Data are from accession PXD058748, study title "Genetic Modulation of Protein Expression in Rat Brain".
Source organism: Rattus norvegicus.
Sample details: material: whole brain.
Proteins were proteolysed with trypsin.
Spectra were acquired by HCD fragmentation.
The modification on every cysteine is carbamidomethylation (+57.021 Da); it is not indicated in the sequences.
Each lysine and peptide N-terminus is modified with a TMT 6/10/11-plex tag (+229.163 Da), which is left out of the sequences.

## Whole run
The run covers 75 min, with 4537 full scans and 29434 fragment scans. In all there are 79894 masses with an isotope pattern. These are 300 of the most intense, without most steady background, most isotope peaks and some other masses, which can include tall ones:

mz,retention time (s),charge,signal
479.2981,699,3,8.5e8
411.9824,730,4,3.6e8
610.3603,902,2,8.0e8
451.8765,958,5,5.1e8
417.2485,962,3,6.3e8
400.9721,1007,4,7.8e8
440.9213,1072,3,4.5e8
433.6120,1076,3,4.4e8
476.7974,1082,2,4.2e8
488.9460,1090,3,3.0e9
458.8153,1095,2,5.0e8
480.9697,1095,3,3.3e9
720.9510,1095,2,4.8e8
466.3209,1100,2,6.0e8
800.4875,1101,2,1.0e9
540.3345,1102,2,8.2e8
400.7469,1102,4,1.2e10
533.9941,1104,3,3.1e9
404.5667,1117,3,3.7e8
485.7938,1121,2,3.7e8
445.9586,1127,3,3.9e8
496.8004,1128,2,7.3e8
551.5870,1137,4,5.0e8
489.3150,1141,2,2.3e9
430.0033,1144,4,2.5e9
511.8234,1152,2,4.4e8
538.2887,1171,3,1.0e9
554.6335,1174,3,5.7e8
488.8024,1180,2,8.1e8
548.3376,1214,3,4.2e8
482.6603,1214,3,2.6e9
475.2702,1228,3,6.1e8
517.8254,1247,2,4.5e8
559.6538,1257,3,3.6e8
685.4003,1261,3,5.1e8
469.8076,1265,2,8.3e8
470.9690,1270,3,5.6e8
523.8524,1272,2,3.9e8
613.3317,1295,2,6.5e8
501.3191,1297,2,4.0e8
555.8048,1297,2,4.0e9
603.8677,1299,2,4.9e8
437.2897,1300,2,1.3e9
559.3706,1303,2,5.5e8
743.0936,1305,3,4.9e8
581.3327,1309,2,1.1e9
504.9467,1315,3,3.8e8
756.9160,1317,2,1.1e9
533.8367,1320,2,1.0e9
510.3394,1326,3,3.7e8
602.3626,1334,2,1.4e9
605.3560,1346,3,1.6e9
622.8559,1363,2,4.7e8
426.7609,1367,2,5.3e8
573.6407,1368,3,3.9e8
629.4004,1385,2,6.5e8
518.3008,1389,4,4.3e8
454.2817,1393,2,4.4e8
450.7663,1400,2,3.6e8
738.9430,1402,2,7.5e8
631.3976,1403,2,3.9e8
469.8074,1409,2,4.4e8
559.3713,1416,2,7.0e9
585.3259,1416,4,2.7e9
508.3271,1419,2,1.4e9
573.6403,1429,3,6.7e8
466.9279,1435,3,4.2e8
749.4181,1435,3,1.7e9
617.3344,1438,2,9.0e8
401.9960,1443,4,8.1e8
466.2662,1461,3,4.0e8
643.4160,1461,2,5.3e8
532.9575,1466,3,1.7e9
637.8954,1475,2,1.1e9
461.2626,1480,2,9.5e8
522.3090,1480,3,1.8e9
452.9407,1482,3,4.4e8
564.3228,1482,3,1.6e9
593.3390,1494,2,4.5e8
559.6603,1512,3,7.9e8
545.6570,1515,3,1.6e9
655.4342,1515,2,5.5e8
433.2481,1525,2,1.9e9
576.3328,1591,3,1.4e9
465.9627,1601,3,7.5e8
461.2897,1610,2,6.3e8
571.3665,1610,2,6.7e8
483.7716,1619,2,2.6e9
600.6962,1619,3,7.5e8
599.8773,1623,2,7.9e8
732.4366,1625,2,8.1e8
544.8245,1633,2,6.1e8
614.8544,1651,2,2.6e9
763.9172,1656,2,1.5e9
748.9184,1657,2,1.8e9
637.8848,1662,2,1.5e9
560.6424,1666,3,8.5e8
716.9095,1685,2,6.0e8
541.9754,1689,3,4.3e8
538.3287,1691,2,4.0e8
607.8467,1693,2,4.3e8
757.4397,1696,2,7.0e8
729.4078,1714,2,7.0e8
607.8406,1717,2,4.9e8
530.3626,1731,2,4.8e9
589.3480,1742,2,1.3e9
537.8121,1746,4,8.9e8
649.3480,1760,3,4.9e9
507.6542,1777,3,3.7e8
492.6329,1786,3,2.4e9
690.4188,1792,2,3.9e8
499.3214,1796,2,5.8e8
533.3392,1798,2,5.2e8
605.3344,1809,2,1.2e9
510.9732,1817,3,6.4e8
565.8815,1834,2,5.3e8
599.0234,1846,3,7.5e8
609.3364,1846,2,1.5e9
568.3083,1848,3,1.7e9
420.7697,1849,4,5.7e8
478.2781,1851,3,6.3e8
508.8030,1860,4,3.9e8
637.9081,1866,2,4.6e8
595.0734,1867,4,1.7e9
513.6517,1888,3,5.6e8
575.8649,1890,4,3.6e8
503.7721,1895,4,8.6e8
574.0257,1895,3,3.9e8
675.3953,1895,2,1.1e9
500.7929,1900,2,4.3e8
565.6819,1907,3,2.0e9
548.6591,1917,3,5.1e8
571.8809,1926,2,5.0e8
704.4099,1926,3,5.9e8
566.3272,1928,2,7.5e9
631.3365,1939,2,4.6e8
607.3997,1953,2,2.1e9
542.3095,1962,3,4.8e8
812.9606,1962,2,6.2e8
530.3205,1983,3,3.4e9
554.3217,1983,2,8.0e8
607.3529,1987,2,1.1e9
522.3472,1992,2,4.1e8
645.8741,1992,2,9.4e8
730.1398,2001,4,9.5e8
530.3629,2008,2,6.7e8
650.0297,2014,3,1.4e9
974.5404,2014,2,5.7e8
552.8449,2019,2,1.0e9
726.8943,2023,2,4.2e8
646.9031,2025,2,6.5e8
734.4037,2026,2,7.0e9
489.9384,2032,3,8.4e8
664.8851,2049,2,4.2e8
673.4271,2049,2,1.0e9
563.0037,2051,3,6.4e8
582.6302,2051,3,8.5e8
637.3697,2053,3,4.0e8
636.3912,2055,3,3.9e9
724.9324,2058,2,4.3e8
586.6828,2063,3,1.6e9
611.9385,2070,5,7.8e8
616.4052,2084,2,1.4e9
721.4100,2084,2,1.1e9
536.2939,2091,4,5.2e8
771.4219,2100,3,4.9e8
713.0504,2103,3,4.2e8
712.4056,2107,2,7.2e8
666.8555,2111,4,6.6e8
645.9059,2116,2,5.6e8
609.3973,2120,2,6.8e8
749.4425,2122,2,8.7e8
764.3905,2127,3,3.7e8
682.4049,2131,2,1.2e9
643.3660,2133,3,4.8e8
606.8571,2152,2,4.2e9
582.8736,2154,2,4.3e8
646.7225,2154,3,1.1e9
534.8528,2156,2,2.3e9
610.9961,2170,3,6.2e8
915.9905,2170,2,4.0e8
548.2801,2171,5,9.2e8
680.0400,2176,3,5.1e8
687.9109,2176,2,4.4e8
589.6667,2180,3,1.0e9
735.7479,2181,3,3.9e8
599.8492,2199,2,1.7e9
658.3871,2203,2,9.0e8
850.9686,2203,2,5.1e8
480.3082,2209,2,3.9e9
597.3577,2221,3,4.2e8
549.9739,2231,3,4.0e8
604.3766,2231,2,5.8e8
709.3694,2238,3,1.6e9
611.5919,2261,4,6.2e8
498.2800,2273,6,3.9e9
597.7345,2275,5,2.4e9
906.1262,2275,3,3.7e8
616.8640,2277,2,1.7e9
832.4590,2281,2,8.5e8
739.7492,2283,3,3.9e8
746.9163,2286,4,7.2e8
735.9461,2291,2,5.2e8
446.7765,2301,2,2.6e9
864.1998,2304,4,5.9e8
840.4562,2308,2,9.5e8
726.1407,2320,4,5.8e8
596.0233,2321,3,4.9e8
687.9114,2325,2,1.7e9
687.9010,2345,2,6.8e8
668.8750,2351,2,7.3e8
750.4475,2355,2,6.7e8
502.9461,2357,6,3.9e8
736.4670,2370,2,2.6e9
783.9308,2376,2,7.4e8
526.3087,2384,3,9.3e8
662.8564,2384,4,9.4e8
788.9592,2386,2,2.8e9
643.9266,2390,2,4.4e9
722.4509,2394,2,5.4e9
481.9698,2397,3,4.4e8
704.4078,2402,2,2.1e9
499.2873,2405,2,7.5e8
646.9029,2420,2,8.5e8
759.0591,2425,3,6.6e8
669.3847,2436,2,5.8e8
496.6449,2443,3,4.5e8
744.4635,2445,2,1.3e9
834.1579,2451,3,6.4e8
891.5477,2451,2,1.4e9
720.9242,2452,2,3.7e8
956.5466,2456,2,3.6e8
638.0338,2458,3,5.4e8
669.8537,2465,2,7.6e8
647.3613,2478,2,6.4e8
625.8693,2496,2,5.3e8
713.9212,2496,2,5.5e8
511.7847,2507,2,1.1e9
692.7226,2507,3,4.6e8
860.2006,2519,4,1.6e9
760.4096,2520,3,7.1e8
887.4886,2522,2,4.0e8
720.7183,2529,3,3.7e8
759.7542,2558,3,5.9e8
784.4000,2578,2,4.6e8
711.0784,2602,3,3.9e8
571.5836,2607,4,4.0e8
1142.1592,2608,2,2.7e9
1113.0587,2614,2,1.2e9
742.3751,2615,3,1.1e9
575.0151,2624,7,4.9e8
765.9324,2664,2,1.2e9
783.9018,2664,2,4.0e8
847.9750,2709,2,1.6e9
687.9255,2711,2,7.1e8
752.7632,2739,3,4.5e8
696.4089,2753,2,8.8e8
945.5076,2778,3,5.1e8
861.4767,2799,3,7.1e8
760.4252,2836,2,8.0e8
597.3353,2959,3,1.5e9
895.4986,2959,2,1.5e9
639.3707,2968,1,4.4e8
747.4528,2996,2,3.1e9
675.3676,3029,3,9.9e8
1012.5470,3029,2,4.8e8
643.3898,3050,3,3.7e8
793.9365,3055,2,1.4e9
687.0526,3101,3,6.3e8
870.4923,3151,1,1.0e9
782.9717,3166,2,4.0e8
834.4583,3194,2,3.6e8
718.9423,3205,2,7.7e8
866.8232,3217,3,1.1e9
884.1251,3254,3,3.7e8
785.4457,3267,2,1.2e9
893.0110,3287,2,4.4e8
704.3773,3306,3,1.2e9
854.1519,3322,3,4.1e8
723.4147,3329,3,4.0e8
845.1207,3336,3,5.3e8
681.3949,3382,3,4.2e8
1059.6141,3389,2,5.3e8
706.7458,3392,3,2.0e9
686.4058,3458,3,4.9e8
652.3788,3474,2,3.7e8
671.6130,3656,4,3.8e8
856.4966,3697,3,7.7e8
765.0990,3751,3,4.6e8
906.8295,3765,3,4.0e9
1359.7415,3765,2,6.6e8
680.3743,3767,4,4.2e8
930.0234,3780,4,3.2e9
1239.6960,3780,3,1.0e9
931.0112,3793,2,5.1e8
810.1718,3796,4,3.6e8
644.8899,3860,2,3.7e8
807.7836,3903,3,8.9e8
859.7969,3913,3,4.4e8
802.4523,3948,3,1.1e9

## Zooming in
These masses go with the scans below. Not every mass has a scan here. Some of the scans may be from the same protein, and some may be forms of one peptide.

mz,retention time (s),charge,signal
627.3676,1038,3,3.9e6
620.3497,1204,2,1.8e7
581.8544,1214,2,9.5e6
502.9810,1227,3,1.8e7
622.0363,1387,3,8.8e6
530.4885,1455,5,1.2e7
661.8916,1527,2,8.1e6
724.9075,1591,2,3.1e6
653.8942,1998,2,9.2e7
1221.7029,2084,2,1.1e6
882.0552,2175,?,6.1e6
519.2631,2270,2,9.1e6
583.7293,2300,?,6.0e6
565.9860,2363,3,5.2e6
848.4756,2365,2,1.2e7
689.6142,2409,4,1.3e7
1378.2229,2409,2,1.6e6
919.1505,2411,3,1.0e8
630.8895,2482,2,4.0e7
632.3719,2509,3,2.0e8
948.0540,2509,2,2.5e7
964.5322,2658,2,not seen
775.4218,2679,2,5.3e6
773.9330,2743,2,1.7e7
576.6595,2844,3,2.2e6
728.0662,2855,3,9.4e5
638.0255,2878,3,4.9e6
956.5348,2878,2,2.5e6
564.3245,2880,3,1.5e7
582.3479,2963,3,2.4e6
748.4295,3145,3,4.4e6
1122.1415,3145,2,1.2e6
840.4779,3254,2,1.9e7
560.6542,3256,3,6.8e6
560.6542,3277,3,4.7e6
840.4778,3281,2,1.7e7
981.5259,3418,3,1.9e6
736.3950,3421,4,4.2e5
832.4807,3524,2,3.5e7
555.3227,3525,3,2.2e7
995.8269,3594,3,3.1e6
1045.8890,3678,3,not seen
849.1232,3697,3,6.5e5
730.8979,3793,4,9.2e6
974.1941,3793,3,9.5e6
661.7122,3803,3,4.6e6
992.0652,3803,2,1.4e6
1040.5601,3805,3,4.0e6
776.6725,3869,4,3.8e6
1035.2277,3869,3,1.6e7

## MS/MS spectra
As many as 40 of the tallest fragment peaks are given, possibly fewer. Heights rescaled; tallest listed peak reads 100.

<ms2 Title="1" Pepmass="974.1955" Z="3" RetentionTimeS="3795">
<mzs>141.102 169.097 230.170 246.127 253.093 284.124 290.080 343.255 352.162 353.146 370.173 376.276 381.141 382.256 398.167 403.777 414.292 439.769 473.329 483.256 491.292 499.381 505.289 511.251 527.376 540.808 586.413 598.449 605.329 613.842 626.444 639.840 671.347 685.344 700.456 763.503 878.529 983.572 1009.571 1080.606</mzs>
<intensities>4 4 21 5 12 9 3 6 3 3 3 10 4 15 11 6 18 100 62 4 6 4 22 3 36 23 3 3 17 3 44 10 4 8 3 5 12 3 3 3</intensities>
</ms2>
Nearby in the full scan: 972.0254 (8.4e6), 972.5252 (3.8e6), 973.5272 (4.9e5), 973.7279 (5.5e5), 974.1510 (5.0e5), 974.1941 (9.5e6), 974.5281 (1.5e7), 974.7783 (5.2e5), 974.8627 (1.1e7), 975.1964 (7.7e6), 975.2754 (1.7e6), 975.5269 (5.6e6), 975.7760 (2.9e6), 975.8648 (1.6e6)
Likeliest peptide: LALVHDMAECIVGDIAPADNIPK [secure]
Explained peaks: 141.102 internal AP-28, 169.097 internal AP, 230.170 intact tag, 253.093 internal HD, 284.124 internal PAD, 290.080 internal EC, 343.255 b1, 352.162 internal VHD, 376.276 y1, 382.256 b5(2+), 398.167 internal PADN, 414.292 b2, 439.769 b6(2+), 473.329 y2, 499.381 a3, 505.289 b7(2+), 511.251 internal PADNI, 527.376 b3, 540.808 b8(2+), 586.413 y3, 598.449 a4, 605.329 b9(2+), 626.444 b4, 685.344 b10(2+), 700.456 y4, 763.503 b5, 878.529 b6, 983.572 y7, 1009.571 b7, 1080.606 b8

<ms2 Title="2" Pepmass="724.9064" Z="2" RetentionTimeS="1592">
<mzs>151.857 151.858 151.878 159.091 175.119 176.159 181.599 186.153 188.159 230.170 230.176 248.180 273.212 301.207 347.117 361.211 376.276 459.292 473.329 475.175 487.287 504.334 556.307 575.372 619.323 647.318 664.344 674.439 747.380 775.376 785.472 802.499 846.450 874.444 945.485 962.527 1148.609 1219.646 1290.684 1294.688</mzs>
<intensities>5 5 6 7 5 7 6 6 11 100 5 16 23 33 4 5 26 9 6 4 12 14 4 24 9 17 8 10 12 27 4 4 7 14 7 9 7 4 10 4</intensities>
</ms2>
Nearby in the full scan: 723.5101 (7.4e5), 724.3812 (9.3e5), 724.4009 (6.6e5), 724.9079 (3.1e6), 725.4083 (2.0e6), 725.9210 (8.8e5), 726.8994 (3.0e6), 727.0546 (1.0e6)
Likeliest peptide: AWCQVAQK [secure]
Explained peaks: 159.091 imm(W), 230.170 intact tag, 273.212 a1, 301.207 b1, 347.117 internal WC, 376.276 y1, 459.292 a2, 475.175 internal WCQ, 487.287 b2, 504.334 y2, 575.372 y3, 619.323 a3, 647.318 b3, 674.439 y4, 747.380 a4, 775.376 b4, 785.472 y5-17, 802.499 y5, 846.450 a5, 874.444 b5, 945.485 b6, 962.527 y6, 1148.609 y7

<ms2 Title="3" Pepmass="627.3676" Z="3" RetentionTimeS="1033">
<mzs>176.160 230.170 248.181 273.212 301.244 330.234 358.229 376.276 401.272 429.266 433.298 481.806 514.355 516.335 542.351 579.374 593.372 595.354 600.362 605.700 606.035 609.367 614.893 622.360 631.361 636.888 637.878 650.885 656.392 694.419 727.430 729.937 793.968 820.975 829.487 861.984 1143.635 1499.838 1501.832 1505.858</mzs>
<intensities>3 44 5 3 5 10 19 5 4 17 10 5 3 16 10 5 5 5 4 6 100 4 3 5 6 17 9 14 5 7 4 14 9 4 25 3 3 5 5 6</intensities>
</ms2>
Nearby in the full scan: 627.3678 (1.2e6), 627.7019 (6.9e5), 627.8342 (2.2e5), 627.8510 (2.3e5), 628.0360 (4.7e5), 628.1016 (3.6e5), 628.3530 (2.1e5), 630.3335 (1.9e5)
Likeliest peptide: QALGGATKDM[Oxidation]GK [secure]
Explained peaks: 230.170 intact tag, 330.234 a1, 358.229 b1, 376.276 y1, 401.272 a2, 429.266 b2, 433.298 y2, 514.355 a3, 516.335 y3-64, 542.351 b3, 593.372 b8(2+), 606.035 parent-64(3+), 631.361 y4-64, 650.885 b9(2+), 656.392 b5, 727.430 b6

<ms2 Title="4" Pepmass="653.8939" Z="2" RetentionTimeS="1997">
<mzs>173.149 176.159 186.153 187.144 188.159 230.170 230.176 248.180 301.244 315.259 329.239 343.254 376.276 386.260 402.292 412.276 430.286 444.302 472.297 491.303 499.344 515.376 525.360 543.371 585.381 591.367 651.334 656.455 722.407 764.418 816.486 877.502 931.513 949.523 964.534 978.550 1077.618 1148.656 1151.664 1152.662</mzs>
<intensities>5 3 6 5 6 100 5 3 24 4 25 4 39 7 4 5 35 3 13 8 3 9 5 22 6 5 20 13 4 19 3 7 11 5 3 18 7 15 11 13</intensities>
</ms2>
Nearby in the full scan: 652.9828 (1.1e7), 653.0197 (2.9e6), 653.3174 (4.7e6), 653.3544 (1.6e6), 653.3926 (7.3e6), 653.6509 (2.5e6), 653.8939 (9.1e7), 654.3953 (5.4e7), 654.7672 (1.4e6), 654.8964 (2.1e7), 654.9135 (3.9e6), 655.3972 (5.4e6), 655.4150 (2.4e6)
Likeliest peptide: VTILCDK [probable]
Explained peaks: 230.170 intact tag, 301.244 a1, 329.239 b1, 376.276 y1, 402.292 a2, 412.276 b2-18, 430.286 b2, 491.303 y2, 515.376 a3, 525.360 b3-18, 543.371 b3, 651.334 y3, 656.455 b4, 764.418 y4, 816.486 b5, 877.502 y5, 931.513 b6, 978.550 y6
Likely interfering peptide: IEIMGSAK/2 at m/z 653.89, with 472.297 b2, 585.381 b3, 591.367 y4, 722.407 y5, 964.534 y7

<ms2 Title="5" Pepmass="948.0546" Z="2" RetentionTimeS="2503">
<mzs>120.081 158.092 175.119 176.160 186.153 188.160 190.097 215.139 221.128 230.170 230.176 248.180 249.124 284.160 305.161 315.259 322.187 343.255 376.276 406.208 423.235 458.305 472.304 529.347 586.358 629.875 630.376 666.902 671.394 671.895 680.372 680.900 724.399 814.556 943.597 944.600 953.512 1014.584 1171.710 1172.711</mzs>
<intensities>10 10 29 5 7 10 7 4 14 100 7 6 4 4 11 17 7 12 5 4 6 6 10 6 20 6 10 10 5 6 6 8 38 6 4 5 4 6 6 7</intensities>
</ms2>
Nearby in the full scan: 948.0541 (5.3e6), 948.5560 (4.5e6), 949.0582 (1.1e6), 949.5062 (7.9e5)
Likeliest peptide: IKNEIDSTLTFR [secure]
Explained peaks: 120.081 imm(F), 158.092 y1-17, 175.119 y1, 215.139 internal TL, 221.128 internal TF-28, 230.170 intact tag, 249.124 internal TF, 305.161 y2-17, 315.259 a1, 322.187 y2, 343.255 b1, 406.208 y3-17, 423.235 y3, 586.358 b6(2+), 629.875 b7(2+), 671.394 b8-18(2+), 671.895 b8-18(2+) isotope, 724.399 y6, 814.556 b3, 943.597 b4, 1171.710 b6, 1172.711 b6 isotope

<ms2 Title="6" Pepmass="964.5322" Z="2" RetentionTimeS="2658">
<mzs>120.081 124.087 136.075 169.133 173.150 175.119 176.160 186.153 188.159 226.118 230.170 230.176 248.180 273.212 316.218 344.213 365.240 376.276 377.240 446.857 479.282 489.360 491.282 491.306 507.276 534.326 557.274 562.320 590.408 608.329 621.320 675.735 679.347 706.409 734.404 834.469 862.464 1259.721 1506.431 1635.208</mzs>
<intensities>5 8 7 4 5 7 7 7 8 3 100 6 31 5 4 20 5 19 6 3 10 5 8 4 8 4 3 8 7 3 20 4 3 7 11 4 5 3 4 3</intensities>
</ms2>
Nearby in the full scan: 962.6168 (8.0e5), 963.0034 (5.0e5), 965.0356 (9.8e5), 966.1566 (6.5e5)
Likeliest peptide: NYNLQM[Oxidation]SLETLK [secure]
Explained peaks: 136.075 imm(Y), 230.170 intact tag, 316.218 a1, 344.213 b1, 376.276 y1, 479.282 a2, 489.360 y2, 507.276 b2, 590.408 y3, 621.320 b3, 706.409 a4, 734.404 b4, 834.469 a5, 862.464 b5

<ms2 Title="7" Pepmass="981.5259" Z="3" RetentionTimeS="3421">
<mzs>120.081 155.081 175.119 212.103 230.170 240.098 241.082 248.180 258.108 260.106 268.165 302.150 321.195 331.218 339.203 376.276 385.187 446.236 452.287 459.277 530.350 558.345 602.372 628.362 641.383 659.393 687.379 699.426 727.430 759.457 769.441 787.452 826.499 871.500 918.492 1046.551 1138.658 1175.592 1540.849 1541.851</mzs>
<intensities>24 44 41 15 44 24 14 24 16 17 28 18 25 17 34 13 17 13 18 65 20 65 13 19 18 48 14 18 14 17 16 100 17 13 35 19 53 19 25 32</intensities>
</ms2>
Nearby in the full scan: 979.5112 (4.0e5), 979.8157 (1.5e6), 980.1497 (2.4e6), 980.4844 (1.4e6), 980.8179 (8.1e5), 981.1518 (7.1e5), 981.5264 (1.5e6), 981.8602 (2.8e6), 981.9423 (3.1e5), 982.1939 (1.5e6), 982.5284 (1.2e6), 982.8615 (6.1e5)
Likeliest peptide: TQVTQMQEQVPGFTPGLAILQVGDR [secure]
Explained peaks: 120.081 imm(F), 155.081 internal PG, 175.119 y1, 230.170 intact tag, 240.098 internal QE-18, 258.108 internal QE, 260.106 internal QM, 268.165 internal PGL, 302.150 internal PGF, 331.218 b1, 339.203 internal PGLA, 446.236 y4, 452.287 internal PGLAI, 459.277 b2, 530.350 a3, 558.345 b3, 641.383 b4-18, 659.393 b4, 687.379 y6, 759.457 a5, 769.441 b5-18, 787.452 b5, 871.500 y8, 918.492 b6, 1046.551 b7, 1138.658 y11, 1175.592 b8, 1540.849 y15, 1541.851 y15 isotope

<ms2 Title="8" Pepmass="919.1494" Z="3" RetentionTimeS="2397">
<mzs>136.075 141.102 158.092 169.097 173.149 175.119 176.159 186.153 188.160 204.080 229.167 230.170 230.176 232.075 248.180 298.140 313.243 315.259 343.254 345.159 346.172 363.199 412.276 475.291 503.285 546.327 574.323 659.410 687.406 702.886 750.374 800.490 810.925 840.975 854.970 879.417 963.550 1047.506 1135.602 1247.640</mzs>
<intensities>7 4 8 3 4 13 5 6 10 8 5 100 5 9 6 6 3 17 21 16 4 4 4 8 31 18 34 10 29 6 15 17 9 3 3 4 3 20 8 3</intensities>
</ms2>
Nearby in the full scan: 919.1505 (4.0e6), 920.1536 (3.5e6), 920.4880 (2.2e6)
Likeliest peptide: LCALLYGDSEKPAESGGSVTSR [secure]
Explained peaks: 136.075 imm(Y), 141.102 internal PA-28, 158.092 y1-17, 169.097 internal PA, 175.119 y1, 204.080 internal CA-28, 230.170 intact tag, 232.075 internal CA, 298.140 internal PAE, 315.259 a1, 343.254 b1, 345.159 internal CAL, 346.172 y3-17, 363.199 y3, 475.291 a2, 503.285 b2, 546.327 a3, 574.323 b3, 659.410 a4, 687.406 b4, 702.886 y12(2+), 750.374 y8, 800.490 b5, 810.925 y14(2+), 854.970 b11(2+), 879.417 y9, 963.550 b6, 1047.506 y11, 1135.602 b8, 1247.640 b20(2+)

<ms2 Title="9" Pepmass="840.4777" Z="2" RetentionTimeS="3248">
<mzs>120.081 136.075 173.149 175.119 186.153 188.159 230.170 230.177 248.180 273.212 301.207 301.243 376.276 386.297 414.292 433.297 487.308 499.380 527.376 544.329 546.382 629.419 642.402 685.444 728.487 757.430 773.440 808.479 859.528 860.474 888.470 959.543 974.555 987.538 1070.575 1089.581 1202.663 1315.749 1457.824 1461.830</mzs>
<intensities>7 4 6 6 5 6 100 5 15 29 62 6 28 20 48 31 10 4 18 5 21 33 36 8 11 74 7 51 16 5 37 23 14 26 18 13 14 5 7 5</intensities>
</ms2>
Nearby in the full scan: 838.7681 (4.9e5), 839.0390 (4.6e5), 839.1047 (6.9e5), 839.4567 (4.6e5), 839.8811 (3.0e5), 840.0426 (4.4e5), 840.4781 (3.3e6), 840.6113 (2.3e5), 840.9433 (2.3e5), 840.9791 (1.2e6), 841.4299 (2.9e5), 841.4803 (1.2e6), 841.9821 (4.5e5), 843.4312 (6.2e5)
Likeliest peptide: AILDDMVM[Oxidation]LGK [secure]
Explained peaks: 230.170 intact tag, 273.212 a1, 301.207 b1, 376.276 y1, 386.297 a2, 414.292 b2, 433.297 y2, 499.380 a3, 527.376 b3, 546.382 y3, 629.419 y4-64, 642.402 b4, 728.487 y5-64, 757.430 b5, 808.479 parent-64(2+), 859.528 y6-64, 860.474 a6, 888.470 b6, 959.543 a7, 974.555 y7-64, 987.538 b7, 1070.575 b8-64, 1089.581 y8-64, 1202.663 y9-64, 1315.749 y10-64

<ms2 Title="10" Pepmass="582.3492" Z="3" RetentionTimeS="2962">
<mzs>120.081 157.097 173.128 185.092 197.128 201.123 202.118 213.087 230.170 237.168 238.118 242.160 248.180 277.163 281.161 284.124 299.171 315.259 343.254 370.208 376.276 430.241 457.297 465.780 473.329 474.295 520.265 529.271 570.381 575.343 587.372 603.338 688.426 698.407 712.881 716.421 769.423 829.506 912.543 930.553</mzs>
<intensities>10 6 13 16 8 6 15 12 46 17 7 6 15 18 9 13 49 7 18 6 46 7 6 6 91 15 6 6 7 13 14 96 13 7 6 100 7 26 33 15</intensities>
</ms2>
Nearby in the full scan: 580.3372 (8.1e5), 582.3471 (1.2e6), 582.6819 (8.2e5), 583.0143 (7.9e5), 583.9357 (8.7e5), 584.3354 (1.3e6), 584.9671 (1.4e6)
Likeliest peptide: LMEIITVENPK [secure]
Explained peaks: 173.128 internal TV-28, 201.123 internal TV, 230.170 intact tag, 237.168 y2(2+), 315.259 a1, 343.254 b1, 376.276 y1, 473.329 y2, 474.295 b2, 575.343 a3, 587.372 y3, 603.338 b3, 688.426 a4, 698.407 b4-18, 716.421 b4, 829.506 b5, 912.543 b6-18, 930.553 b6

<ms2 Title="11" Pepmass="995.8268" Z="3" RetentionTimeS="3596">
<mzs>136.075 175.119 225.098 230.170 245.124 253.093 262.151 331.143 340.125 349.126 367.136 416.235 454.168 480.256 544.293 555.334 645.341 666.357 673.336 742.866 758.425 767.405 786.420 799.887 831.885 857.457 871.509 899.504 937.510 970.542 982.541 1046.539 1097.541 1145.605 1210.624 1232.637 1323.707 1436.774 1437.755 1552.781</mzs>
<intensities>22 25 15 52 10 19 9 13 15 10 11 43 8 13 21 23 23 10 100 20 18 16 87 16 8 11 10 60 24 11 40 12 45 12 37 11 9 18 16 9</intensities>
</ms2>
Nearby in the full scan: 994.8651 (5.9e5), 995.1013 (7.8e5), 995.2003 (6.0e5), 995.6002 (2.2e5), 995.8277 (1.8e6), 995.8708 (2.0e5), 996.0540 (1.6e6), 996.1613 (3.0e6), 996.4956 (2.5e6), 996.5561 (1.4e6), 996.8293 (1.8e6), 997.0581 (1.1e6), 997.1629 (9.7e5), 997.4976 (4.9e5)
Likeliest peptide: ADQELLM[Oxidation]YSHDNIICGITSVAFSR [secure]
Explained peaks: 136.075 imm(Y), 175.119 y1, 225.098 internal SH, 230.170 intact tag, 245.124 y2-17, 253.093 internal HD, 262.151 y2, 331.143 internal ICG, 340.125 internal SHD, 367.136 internal HDN, 416.235 b2, 454.168 internal SHDN, 480.256 y4, 544.293 b3, 645.341 a4, 666.357 y6, 673.336 b4, 758.425 a5, 767.405 y7, 786.420 b5, 831.885 b12(2+), 871.509 a6, 899.504 b6, 937.510 y9, 982.541 b7-64, 1046.539 b7, 1097.541 y10, 1145.605 b8-64, 1210.624 y11, 1232.637 b9-64, 1323.707 y12, 1437.755 y13, 1552.781 y14

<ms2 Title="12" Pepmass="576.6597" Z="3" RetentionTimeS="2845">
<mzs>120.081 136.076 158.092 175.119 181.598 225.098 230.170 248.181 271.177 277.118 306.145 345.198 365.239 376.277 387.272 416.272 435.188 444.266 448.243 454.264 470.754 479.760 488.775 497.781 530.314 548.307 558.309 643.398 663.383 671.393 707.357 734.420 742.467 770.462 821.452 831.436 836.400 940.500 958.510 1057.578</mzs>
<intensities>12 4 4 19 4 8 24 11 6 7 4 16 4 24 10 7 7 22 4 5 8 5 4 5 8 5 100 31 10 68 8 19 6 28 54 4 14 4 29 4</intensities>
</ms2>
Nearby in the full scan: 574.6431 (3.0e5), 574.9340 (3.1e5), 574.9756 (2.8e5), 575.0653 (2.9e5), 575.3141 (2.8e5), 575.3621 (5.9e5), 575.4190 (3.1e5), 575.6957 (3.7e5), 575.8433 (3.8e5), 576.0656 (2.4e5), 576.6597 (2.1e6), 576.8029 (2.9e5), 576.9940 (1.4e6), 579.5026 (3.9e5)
Likeliest peptide: DVNLVHSAFEVLR [secure]
Explained peaks: 120.081 imm(F), 158.092 y1-17, 175.119 y1, 225.098 internal HS, 230.170 intact tag, 271.177 y2-17, 277.118 internal FE, 306.145 internal SAF, 345.198 b1, 387.272 y3, 416.272 a2, 435.188 internal SAFE, 444.266 b2, 454.264 b6(2+), 470.754 y8-18(2+), 479.760 y8(2+), 488.775 b7-18(2+), 497.781 b7(2+), 530.314 a3, 558.309 b3, 643.398 a4, 663.383 y5, 671.393 b4, 734.420 y6, 742.467 a5, 770.462 b5, 821.452 y7, 940.500 y8-18, 958.510 y8, 1057.578 y9

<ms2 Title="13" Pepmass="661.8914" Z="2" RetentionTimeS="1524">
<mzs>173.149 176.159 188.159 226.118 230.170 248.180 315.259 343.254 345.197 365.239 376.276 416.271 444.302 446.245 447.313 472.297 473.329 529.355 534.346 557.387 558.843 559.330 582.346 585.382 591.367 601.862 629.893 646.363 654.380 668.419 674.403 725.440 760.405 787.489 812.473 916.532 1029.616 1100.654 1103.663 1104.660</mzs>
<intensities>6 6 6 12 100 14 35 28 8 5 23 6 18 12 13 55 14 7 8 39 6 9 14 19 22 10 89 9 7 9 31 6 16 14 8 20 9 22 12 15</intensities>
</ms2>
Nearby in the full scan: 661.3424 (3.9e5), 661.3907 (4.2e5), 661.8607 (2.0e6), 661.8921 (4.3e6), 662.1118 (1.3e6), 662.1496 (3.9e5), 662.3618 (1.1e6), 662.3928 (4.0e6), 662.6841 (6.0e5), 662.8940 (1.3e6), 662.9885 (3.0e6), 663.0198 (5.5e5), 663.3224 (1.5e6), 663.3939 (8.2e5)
Likeliest peptide: IEIM[Oxidation]GSAK [secure]
Explained peaks: 230.170 intact tag, 315.259 a1, 343.254 b1, 376.276 y1, 444.302 a2, 447.313 y2, 472.297 b2, 534.346 y3, 557.387 a3, 585.382 b3, 591.367 y4, 629.893 parent-64(2+), 668.419 b4-64, 674.403 y5-64, 725.440 b5-64, 787.489 y6-64, 812.473 b6-64, 916.532 y7-64

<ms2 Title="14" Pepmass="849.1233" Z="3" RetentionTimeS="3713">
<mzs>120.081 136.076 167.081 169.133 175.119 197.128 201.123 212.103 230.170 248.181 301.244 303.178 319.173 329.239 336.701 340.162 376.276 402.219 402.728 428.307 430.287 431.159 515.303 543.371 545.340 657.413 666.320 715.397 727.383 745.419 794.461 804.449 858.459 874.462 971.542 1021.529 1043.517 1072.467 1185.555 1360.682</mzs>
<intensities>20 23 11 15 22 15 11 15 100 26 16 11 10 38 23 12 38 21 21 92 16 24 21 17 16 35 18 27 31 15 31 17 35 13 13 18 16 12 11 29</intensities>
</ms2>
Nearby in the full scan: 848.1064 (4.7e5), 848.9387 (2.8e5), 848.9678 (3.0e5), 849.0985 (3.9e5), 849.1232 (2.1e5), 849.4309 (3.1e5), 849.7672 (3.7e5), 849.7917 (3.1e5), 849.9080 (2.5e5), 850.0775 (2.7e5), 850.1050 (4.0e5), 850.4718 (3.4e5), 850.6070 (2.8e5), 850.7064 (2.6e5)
Likeliest peptide: VVPM[Oxidation]ADIITPNQFEAELLSGR [secure]
Explained peaks: 120.081 imm(F), 175.119 y1, 230.170 intact tag, 301.244 a1, 319.173 y3, 329.239 b1, 340.162 internal PNQ, 428.307 b2, 431.159 internal PM[Oxidation]AD, 545.340 y5, 745.419 y7, 794.461 b6-64, 858.459 b6, 874.462 y8, 971.542 b7, 1021.529 y9, 1360.682 y12

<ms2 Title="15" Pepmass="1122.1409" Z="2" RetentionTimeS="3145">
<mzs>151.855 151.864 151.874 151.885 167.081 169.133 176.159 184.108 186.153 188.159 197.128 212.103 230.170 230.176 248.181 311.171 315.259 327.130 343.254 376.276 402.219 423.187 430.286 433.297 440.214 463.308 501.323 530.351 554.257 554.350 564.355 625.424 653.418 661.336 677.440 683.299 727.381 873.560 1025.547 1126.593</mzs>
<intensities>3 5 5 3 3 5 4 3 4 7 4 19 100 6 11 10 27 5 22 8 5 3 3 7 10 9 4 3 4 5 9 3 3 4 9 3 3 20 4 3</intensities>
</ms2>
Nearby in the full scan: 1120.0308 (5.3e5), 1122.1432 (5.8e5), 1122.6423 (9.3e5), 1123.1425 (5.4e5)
Likeliest peptide: IPNVENETMIPVLTSK [secure]
Explained peaks: 230.170 intact tag, 311.171 internal PNV, 315.259 a1, 343.254 b1, 376.276 y1, 440.214 internal PNVE, 463.308 y2, 554.257 internal PNVEN, 554.350 b3, 564.355 y3, 625.424 a4, 653.418 b4, 677.440 y4, 683.299 internal PNVENE, 873.560 y6, 1025.547 b7, 1126.593 b8

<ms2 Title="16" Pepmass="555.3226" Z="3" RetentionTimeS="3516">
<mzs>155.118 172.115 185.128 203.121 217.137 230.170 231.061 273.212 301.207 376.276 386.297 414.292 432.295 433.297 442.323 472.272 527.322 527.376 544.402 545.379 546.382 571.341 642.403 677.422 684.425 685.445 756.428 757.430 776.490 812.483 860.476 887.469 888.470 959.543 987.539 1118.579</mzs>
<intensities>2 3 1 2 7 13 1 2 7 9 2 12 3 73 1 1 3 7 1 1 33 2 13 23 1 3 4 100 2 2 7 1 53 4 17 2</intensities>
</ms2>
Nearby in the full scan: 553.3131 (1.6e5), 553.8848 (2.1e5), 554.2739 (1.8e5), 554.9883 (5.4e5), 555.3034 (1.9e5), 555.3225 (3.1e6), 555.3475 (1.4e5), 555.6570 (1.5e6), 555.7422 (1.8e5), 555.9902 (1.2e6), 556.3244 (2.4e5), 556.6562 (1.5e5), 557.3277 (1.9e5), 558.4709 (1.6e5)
Relative to scan 9, this peptide measures about 15.99 Da lighter. Shared peaks include scan 9's b3, b4, b5, b6, b7, y1, y2 and y3.
Likeliest peptide: AILDDMVMLGK [secure]
Explained peaks: 230.170 intact tag, 231.061 internal DD, 273.212 a1, 301.207 b1, 376.276 y1, 386.297 a2, 414.292 b2, 433.297 y2, 527.376 b3, 546.382 y3, 642.403 b4, 677.422 y4, 757.430 b5, 776.490 y5, 860.476 a6, 888.470 b6, 959.543 a7, 987.539 b7, 1118.579 b8

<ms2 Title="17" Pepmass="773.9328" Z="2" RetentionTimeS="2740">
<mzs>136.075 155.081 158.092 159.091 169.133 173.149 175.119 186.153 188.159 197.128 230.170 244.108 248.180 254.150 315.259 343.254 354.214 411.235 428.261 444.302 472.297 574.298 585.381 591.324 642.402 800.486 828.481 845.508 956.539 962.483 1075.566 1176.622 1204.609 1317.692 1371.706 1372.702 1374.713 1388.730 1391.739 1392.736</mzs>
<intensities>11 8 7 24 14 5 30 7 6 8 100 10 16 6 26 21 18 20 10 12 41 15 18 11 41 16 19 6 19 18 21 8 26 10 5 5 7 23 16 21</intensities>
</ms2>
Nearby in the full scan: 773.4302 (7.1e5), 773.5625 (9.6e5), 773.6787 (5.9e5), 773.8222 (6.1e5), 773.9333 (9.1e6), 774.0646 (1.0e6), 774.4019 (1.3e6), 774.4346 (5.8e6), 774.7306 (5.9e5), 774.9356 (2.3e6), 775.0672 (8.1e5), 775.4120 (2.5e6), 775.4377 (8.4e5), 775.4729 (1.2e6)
Likeliest peptide: IELGWQYGPVR [secure]
Explained peaks: 136.075 imm(Y), 155.081 internal GP, 158.092 y1-17, 159.091 imm(W), 169.133 internal PV-28, 175.119 y1, 197.128 internal PV, 230.170 intact tag, 244.108 internal GW, 254.150 internal GPV, 315.259 a1, 343.254 b1, 354.214 y3-17, 411.235 y4-17, 428.261 y4, 444.302 a2, 472.297 b2, 574.298 y5-17, 585.381 b3, 591.324 y5, 642.402 b4, 800.486 a5, 828.481 b5, 956.539 b6, 962.483 y8, 1075.566 y9, 1176.622 b8, 1204.609 y10

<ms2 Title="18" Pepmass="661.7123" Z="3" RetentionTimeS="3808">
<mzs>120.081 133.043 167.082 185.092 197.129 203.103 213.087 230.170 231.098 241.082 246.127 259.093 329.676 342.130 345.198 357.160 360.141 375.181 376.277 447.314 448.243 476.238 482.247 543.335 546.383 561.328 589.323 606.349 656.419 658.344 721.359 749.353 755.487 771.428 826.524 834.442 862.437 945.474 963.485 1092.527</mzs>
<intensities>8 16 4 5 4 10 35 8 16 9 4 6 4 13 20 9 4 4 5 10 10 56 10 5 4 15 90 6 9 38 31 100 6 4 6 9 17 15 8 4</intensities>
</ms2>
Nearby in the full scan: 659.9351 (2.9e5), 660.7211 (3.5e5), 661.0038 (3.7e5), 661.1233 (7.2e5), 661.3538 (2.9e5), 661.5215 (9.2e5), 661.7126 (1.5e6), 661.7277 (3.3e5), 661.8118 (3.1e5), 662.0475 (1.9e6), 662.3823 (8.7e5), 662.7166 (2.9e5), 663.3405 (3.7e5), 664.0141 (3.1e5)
Likeliest peptide: IEAIVAFSDDFVAK [probable]
Explained peaks: 120.081 imm(F), 230.170 intact tag, 376.277 y1, 447.314 y2, 543.335 b3, 546.383 y3, 656.419 b4, 755.487 b5, 826.524 b6

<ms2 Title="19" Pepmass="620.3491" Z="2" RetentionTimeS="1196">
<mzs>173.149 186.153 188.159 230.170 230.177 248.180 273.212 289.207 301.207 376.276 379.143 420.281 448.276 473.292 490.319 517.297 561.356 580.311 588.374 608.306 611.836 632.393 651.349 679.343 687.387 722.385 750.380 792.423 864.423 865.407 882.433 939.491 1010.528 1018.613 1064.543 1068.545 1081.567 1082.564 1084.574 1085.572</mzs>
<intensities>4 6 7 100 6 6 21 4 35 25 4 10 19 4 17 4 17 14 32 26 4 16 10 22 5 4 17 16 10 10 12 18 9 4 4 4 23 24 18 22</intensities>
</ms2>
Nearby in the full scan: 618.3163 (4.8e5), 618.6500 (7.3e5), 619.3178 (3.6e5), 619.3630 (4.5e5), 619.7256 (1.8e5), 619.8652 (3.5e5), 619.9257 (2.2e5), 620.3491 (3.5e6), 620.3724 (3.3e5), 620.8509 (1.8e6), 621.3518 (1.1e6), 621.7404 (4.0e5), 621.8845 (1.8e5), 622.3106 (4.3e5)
Likeliest peptide: AFCAANK [secure]
Explained peaks: 230.170 intact tag, 273.212 a1, 301.207 b1, 376.276 y1, 379.143 internal FCA, 420.281 a2, 448.276 b2, 473.292 y2-17, 490.319 y2, 561.356 y3, 580.311 a3, 608.306 b3, 611.836 parent-17(2+), 632.393 y4, 651.349 a4, 679.343 b4, 722.385 a5, 750.380 b5, 792.423 y5, 864.423 b6, 939.491 y6

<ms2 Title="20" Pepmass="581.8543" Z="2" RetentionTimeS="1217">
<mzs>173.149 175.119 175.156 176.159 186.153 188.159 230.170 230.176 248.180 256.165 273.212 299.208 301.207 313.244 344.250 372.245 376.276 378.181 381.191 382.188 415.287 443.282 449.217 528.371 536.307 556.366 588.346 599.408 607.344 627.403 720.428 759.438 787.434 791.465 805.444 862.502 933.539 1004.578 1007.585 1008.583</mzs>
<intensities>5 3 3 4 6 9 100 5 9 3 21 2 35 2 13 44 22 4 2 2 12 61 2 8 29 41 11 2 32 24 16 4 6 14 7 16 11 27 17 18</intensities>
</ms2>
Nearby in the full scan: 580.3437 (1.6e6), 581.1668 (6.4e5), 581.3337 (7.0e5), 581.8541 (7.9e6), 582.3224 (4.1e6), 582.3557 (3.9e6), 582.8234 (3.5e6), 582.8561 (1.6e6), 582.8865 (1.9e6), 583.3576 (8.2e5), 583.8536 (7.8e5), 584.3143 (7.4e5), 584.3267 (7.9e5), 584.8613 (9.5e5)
Likeliest peptide: AAALACK [secure]
Explained peaks: 230.170 intact tag, 256.165 internal AAL, 273.212 a1, 301.207 b1, 344.250 a2, 372.245 b2, 376.276 y1, 415.287 a3, 443.282 b3, 528.371 a4, 536.307 y2, 556.366 b4, 599.408 a5, 607.344 y3, 627.403 b5, 720.428 y4, 759.438 a6, 787.434 b6, 791.465 y5, 862.502 y6

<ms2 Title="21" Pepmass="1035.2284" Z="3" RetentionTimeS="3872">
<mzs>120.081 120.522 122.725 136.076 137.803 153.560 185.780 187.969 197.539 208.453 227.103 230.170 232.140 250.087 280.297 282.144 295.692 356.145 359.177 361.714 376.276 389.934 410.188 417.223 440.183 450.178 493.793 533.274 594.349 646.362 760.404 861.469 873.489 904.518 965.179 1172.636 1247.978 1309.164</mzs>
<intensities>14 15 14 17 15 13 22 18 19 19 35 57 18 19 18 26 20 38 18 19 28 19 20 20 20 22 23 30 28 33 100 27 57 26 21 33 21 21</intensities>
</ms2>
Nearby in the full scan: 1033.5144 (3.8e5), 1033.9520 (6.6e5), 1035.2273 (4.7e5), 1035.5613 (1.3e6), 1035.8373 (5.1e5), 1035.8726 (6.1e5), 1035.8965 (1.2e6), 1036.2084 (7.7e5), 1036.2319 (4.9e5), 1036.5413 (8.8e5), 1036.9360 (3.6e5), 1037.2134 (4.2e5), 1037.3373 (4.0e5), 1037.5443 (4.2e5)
Likeliest peptide: TDSINILADVLPEEMPTTVLQSMK [probable]
Explained peaks: 230.170 intact tag, 356.145 internal PEE, 376.276 y1, 533.274 b3, 594.349 y3, 646.362 b4, 760.404 b5, 873.489 b6, 1172.636 b9

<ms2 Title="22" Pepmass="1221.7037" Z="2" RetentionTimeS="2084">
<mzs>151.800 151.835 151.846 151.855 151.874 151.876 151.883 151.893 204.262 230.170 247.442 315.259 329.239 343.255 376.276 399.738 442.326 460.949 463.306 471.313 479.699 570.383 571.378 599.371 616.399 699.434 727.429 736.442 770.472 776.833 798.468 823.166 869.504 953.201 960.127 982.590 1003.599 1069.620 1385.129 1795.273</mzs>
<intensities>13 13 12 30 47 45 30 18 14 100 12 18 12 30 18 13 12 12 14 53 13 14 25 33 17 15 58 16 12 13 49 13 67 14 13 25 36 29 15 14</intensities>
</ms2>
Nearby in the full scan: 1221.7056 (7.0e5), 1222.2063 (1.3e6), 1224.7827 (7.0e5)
Likeliest peptide: LQQQAALSPTTAPAVSSVSK [secure]
Explained peaks: 230.170 intact tag, 315.259 a1, 343.255 b1, 376.276 y1, 463.306 y2, 471.313 b2, 571.378 a3, 599.371 b3, 699.434 a4, 727.429 b4, 736.442 y5, 770.472 a5, 798.468 b5, 869.504 b6, 982.590 b7, 1003.599 y8, 1069.620 b8

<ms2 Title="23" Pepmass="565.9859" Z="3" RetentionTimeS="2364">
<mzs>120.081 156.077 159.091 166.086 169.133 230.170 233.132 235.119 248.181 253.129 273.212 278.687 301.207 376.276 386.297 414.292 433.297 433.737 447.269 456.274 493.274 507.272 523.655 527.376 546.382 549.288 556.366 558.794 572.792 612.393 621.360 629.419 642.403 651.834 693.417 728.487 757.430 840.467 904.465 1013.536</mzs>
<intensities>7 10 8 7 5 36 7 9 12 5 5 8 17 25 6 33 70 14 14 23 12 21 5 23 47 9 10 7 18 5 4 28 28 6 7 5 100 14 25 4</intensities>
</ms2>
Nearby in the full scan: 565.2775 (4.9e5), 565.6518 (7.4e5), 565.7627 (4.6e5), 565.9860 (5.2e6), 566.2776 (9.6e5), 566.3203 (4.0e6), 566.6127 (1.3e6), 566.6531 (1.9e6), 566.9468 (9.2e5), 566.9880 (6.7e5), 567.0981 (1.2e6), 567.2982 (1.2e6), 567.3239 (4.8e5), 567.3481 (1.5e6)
Relative to scan 9, the neutral mass is about 16.00 Da heavier. Recurring here: that scan's b1, b2, b3, b4, b5, y1, y2 and y3. Moved by the same mass: scan 9's b6 to 904.465.
Likeliest peptide: AILDDM[Oxidation]VM[Oxidation]LGK [secure]
Explained peaks: 230.170 intact tag, 273.212 a1, 301.207 b1, 376.276 y1, 386.297 a2, 414.292 b2, 433.297 y2, 527.376 b3, 546.382 y3, 629.419 y4-64, 642.403 b4, 693.417 y4, 728.487 y5-64, 757.430 b5, 840.467 b6-64, 904.465 b6

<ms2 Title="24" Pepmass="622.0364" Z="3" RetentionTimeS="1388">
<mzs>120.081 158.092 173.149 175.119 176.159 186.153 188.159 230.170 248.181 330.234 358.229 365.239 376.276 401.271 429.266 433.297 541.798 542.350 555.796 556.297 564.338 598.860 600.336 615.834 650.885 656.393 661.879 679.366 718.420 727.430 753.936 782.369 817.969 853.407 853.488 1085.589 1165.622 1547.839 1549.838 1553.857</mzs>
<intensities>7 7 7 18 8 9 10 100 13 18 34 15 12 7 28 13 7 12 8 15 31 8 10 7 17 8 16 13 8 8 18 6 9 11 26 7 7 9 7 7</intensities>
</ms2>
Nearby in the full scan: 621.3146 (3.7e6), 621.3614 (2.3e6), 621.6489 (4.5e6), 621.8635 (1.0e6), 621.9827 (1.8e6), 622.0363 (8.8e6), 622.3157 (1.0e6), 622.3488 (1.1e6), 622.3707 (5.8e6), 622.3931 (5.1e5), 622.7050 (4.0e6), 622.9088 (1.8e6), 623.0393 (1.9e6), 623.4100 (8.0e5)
Compared with scan 3, the neutral mass is about 15.99 Da lighter. Shared peaks include that scan's b1, b2, b3, b5, b6, b9(2+), y1 and y2.
Likeliest peptide: QALGGATKDMGK [secure]
Explained peaks: 230.170 intact tag, 330.234 a1, 358.229 b1, 376.276 y1, 401.271 a2, 429.266 b2, 433.297 y2, 542.350 b3, 564.338 y3, 650.885 b9(2+), 656.393 b5, 661.879 y9(2+), 679.366 y4, 718.420 y10(2+), 727.430 b6, 753.936 y11(2+)

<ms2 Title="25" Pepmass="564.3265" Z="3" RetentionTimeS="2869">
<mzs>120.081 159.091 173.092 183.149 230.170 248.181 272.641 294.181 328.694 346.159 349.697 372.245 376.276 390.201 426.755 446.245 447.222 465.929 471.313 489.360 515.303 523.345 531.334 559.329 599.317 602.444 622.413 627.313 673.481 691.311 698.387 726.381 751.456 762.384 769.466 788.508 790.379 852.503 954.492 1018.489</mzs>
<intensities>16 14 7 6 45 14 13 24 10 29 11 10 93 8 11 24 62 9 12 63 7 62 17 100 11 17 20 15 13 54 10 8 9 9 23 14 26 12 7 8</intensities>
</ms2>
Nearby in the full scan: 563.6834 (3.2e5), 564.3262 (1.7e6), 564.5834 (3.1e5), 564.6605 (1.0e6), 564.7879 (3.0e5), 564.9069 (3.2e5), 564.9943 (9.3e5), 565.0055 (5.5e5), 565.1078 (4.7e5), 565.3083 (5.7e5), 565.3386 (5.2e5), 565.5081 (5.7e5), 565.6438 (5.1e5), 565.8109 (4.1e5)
Likeliest peptide: CGPM[Oxidation]VLDALIK [secure]
Explained peaks: 230.170 intact tag, 376.276 y1, 390.201 b1, 447.222 b2, 489.360 y2, 602.444 y3, 627.313 b4-64, 673.481 y4, 691.311 b4, 726.381 b5-64, 762.384 a5, 788.508 y5, 790.379 b5, 954.492 b7-64, 1018.489 b7

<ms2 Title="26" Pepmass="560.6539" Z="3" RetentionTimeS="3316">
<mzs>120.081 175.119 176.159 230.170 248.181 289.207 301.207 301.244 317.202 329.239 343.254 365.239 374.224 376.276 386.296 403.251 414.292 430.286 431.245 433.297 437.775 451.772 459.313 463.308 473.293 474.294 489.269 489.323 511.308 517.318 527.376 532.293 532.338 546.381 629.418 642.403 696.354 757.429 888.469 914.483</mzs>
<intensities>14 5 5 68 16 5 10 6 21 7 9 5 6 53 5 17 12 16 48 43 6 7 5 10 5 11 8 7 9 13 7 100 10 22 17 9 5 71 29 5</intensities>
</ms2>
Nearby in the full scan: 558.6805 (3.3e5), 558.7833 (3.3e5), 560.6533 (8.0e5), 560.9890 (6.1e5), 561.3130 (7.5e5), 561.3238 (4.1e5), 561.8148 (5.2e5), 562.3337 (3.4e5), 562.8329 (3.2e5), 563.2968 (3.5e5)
The same neutral mass as scan 9, in a different charge state. The peaks in common include that scan's b2, b3, b4, b5, b6, y1, y2 and y3.
Likeliest peptide: AILDDMVM[Oxidation]LGK [secure]
Explained peaks: 230.170 intact tag, 301.207 b1, 376.276 y1, 386.296 a2, 414.292 b2, 433.297 y2, 527.376 b3, 546.381 y3, 629.418 y4-64, 642.403 b4, 757.429 b5, 888.469 b6

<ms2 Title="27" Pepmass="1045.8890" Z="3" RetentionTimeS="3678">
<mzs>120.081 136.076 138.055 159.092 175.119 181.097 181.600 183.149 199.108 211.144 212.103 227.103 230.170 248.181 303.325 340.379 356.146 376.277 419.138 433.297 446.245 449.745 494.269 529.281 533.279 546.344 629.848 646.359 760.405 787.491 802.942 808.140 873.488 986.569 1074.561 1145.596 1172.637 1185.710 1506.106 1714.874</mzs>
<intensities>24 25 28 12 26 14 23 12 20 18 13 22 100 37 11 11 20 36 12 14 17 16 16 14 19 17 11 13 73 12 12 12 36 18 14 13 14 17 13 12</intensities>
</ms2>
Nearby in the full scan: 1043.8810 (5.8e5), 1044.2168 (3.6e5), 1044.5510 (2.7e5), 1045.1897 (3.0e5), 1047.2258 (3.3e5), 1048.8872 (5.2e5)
Compared with scan 21, this peptide measures about 31.98 Da heavier. Shared peaks include that scan's b3, b4, b5, b6, b9 and y1.
Likeliest peptide: TDSINILADVLPEEM[Oxidation]PTTVLQSM[Oxidation]K [probable]
Explained peaks: 230.170 intact tag, 356.146 internal PEE, 376.277 y1, 446.245 b2, 533.279 b3, 546.344 y3-64, 646.359 b4, 760.405 b5, 787.491 y5-64, 873.488 b6, 986.569 b7, 1172.637 b9, 1185.710 y9-64

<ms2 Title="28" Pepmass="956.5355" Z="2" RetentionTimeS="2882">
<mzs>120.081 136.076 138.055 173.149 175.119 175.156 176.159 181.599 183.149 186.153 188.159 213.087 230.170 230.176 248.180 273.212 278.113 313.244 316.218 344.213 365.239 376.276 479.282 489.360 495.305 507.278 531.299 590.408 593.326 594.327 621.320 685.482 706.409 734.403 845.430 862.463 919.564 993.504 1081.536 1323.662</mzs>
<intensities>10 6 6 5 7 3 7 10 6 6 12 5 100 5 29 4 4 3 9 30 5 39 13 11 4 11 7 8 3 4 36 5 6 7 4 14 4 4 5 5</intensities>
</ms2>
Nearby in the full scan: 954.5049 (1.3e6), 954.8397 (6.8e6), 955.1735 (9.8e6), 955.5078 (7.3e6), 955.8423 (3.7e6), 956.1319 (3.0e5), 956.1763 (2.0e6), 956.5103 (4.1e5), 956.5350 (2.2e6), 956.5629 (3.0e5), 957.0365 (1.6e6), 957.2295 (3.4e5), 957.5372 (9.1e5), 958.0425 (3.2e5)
Against scan 6, this peptide measures about 15.99 Da lighter. Shared peaks include that scan's b1, b2, b3, b4, b5, y1, y2 and y3.
Likeliest peptide: NYNLQMSLETLK [secure]
Explained peaks: 136.076 imm(Y), 230.170 intact tag, 278.113 internal YN, 316.218 a1, 344.213 b1, 376.276 y1, 479.282 a2, 489.360 y2, 507.278 b2, 590.408 y3, 593.326 a3, 621.320 b3, 706.409 a4, 734.403 b4, 845.430 b5-17, 862.463 b5, 919.564 y6, 993.504 b6

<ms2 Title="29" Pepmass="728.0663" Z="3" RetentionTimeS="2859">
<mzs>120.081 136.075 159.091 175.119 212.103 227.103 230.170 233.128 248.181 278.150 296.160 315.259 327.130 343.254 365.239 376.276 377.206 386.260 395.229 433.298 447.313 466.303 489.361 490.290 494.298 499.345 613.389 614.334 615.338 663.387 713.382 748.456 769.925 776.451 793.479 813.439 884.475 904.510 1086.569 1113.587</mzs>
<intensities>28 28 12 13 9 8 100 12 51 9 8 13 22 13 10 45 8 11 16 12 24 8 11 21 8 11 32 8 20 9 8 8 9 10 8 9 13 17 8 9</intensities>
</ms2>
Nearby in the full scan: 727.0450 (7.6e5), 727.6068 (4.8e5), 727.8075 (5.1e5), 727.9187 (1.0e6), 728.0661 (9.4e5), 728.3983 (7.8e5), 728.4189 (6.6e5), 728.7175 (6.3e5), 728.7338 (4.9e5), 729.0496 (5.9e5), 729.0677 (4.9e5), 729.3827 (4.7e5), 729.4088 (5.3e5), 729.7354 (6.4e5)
Likeliest peptide: M[Oxidation]LPPEALVPYYTDAK [secure]
Explained peaks: 136.075 imm(Y), 230.170 intact tag, 376.276 y1, 377.206 b1, 447.313 y2, 490.290 b2, 663.387 y4, 813.439 b5, 884.475 b6, 1086.569 y7

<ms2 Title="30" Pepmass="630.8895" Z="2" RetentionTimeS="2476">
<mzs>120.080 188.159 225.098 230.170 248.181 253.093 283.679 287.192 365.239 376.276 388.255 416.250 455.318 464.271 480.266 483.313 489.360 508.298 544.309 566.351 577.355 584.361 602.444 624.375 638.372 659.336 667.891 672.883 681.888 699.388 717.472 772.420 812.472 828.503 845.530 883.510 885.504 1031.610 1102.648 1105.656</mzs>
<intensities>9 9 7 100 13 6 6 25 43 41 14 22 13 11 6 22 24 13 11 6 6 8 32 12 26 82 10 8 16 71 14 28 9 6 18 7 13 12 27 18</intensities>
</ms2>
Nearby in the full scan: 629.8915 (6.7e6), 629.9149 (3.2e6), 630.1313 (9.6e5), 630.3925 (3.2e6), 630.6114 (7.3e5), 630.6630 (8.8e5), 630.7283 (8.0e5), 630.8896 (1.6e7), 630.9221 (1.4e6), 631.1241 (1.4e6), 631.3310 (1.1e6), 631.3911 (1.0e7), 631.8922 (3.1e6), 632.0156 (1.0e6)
Likeliest peptide: WDAGILK [outside chance]
Explained peaks: 230.170 intact tag, 376.276 y1, 388.255 a1, 416.250 b1, 489.360 y2, 602.444 y3, 659.336 b4, 772.420 b5, 828.503 y6-17, 845.530 y6, 885.504 b6

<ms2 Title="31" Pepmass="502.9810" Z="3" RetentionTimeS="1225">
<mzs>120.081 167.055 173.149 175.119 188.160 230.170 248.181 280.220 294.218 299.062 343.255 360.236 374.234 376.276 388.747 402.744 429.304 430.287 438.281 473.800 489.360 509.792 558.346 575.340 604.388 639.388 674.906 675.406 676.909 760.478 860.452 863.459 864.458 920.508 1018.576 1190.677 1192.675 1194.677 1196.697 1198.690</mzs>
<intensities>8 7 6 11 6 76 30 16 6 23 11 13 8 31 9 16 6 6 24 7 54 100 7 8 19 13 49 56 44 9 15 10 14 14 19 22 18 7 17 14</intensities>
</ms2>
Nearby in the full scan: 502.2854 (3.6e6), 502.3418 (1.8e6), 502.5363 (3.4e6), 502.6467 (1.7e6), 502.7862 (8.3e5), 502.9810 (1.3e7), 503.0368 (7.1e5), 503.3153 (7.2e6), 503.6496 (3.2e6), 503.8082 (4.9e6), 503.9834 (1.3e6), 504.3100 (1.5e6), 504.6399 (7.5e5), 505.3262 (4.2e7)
Likeliest peptide: KCGVDIK [secure]
Explained peaks: 230.170 intact tag, 294.218 b1(2+), 374.234 b2(2+), 376.276 y1, 402.744 b3(2+), 489.360 y2, 509.792 b5(2+), 604.388 y3, 760.478 y5, 920.508 y6, 1018.576 b5

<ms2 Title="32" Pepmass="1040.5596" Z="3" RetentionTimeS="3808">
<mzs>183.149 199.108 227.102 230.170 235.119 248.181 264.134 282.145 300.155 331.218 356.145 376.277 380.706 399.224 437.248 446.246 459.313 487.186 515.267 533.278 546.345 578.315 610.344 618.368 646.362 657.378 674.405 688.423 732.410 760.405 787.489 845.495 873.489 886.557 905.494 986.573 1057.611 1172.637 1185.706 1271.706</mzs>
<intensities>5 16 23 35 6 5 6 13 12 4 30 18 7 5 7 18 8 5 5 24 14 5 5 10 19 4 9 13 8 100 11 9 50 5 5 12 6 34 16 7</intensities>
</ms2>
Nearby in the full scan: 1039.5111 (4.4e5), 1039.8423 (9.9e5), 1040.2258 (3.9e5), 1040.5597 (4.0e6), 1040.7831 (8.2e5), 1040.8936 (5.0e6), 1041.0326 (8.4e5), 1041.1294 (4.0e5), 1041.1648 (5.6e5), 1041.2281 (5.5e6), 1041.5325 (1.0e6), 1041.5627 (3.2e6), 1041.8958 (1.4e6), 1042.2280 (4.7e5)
Compared with scan 27, this peptide measures about 15.99 Da lighter. Recurring here: scan 27's b2, b3, b4, b5, b6, b7, b9 and y1.
Likeliest peptide: TDSINILADVLPEEMPTTVLQSM[Oxidation]K [secure]
Explained peaks: 199.108 internal PT, 227.102 internal PE, 230.170 intact tag, 300.155 internal LAD, 331.218 b1, 356.145 internal PEE, 376.277 y1, 399.224 internal LADV, 446.246 b2, 459.313 y2-64, 487.186 internal PEEM, 515.267 b3-18, 533.278 b3, 546.345 y3-64, 610.344 y3, 618.368 a4, 646.362 b4, 674.405 y4-64, 732.410 a5, 760.405 b5, 787.489 y5-64, 845.495 a6, 873.489 b6, 886.557 y6-64, 986.573 b7, 1057.611 b8, 1172.637 b9, 1185.706 y9-64, 1271.706 b10

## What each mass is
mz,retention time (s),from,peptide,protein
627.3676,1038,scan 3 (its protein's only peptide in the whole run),QALGGATKDM[Oxidation]GK,Cplx1 (or a close relative) (rests on one peptide)
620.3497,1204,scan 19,AFCAANK,Acap2
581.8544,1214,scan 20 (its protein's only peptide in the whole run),AAALACK,Dhx30 (rests on one peptide)
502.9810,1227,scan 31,KCGVDIK,Acsl6
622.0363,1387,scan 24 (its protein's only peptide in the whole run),QALGGATKDMGK,Cplx1 (or a close relative) (rests on one peptide)
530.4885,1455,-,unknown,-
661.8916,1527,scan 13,IEIM[Oxidation]GSAK,Ryr2
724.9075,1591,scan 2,AWCQVAQK,Gad2
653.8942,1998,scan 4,VTILCDK,-
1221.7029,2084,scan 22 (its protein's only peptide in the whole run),LQQQAALSPTTAPAVSSVSK,Gatad2b (rests on one peptide)
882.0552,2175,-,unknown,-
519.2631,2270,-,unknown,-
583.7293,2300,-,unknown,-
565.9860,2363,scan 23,AILDDM[Oxidation]VM[Oxidation]LGK,Acsl6
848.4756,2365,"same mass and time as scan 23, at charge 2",AILDDM[Oxidation]VM[Oxidation]LGK,Acsl6
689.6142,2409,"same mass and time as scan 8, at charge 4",LCALLYGDSEKPAESGGSVTSR,Gad2
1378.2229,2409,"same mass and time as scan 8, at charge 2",LCALLYGDSEKPAESGGSVTSR,Gad2
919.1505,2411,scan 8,LCALLYGDSEKPAESGGSVTSR,Gad2
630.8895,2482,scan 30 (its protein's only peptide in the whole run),WDAGILK (only a guess),"Mpped1, if the peptide is right (rests on one peptide)"
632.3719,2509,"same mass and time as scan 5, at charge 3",IKNEIDSTLTFR,Sdhb
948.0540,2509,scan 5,IKNEIDSTLTFR,Sdhb
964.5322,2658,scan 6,NYNLQM[Oxidation]SLETLK,Ryr2
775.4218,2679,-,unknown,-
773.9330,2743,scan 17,IELGWQYGPVR,Ryr2
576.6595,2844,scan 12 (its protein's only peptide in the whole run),DVNLVHSAFEVLR,Flcn (rests on one peptide)
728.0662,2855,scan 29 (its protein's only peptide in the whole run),M[Oxidation]LPPEALVPYYTDAK,Mrpl15 (rests on one peptide)
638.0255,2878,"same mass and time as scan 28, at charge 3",NYNLQMSLETLK,Ryr2
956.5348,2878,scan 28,NYNLQMSLETLK,Ryr2
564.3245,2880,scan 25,CGPM[Oxidation]VLDALIK,Sdhb
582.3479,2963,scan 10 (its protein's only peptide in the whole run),LMEIITVENPK,Gbf1 (rests on one peptide)
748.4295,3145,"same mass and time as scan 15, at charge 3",IPNVENETMIPVLTSK,Atp2c1
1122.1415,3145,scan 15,IPNVENETMIPVLTSK,Atp2c1
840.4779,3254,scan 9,AILDDMVM[Oxidation]LGK,Acsl6
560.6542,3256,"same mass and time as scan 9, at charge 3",AILDDMVM[Oxidation]LGK,Acsl6
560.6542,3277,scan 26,AILDDMVM[Oxidation]LGK,Acsl6
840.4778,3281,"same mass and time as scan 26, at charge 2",AILDDMVM[Oxidation]LGK,Acsl6
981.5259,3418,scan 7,TQVTQMQEQVPGFTPGLAILQVGDR,Mthfd1
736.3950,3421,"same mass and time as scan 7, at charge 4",TQVTQMQEQVPGFTPGLAILQVGDR,Mthfd1
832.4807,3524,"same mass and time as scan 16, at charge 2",AILDDMVMLGK,Acsl6
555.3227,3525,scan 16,AILDDMVMLGK,Acsl6
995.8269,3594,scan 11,ADQELLM[Oxidation]YSHDNIICGITSVAFSR,Gnb2
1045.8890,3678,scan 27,TDSINILADVLPEEM[Oxidation]PTTVLQSM[Oxidation]K,Strip1
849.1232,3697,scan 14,VVPM[Oxidation]ADIITPNQFEAELLSGR,Pdxk
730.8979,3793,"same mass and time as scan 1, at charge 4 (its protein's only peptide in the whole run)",LALVHDMAECIVGDIAPADNIPK,Hddc2 (rests on one peptide)
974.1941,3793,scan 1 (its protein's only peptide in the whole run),LALVHDMAECIVGDIAPADNIPK,Hddc2 (rests on one peptide)
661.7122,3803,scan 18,IEAIVAFSDDFVAK,Ryr2
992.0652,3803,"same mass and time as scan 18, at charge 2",IEAIVAFSDDFVAK,Ryr2
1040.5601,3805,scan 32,TDSINILADVLPEEMPTTVLQSM[Oxidation]K,Strip1
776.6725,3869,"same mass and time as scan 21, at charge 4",TDSINILADVLPEEMPTTVLQSMK,Strip1
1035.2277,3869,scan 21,TDSINILADVLPEEMPTTVLQSMK,Strip1

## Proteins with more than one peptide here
- Scans 2 and 8: 2 peptides of Glutamate decarboxylase 2 (Gad2, Q05683). These scans cover residues 28-35 and 44-65 of its 585 residues.
- Scans 5 and 25: 2 peptides of Succinate dehydrogenase [ubiquinone] iron-sulfur subunit, mitochondrial (Sdhb, P21913). These scans cover residues 70-92 of its 282 residues.
- Scans 6, 13, 17, 18 and 28: 4 peptides of Ryanodine receptor 2 (Ryr2, B0LPN4). These scans cover residues 891-901, 923-934, 1914-1927 and 4124-4131 of its 4955 residues.
- Scans 9, 16, 23, 26 and 31: 2 peptides of Long-chain-fatty-acid--CoA ligase 6 (Acsl6, P33124). These scans cover residues 240-246 and 633-643 of its 697 residues.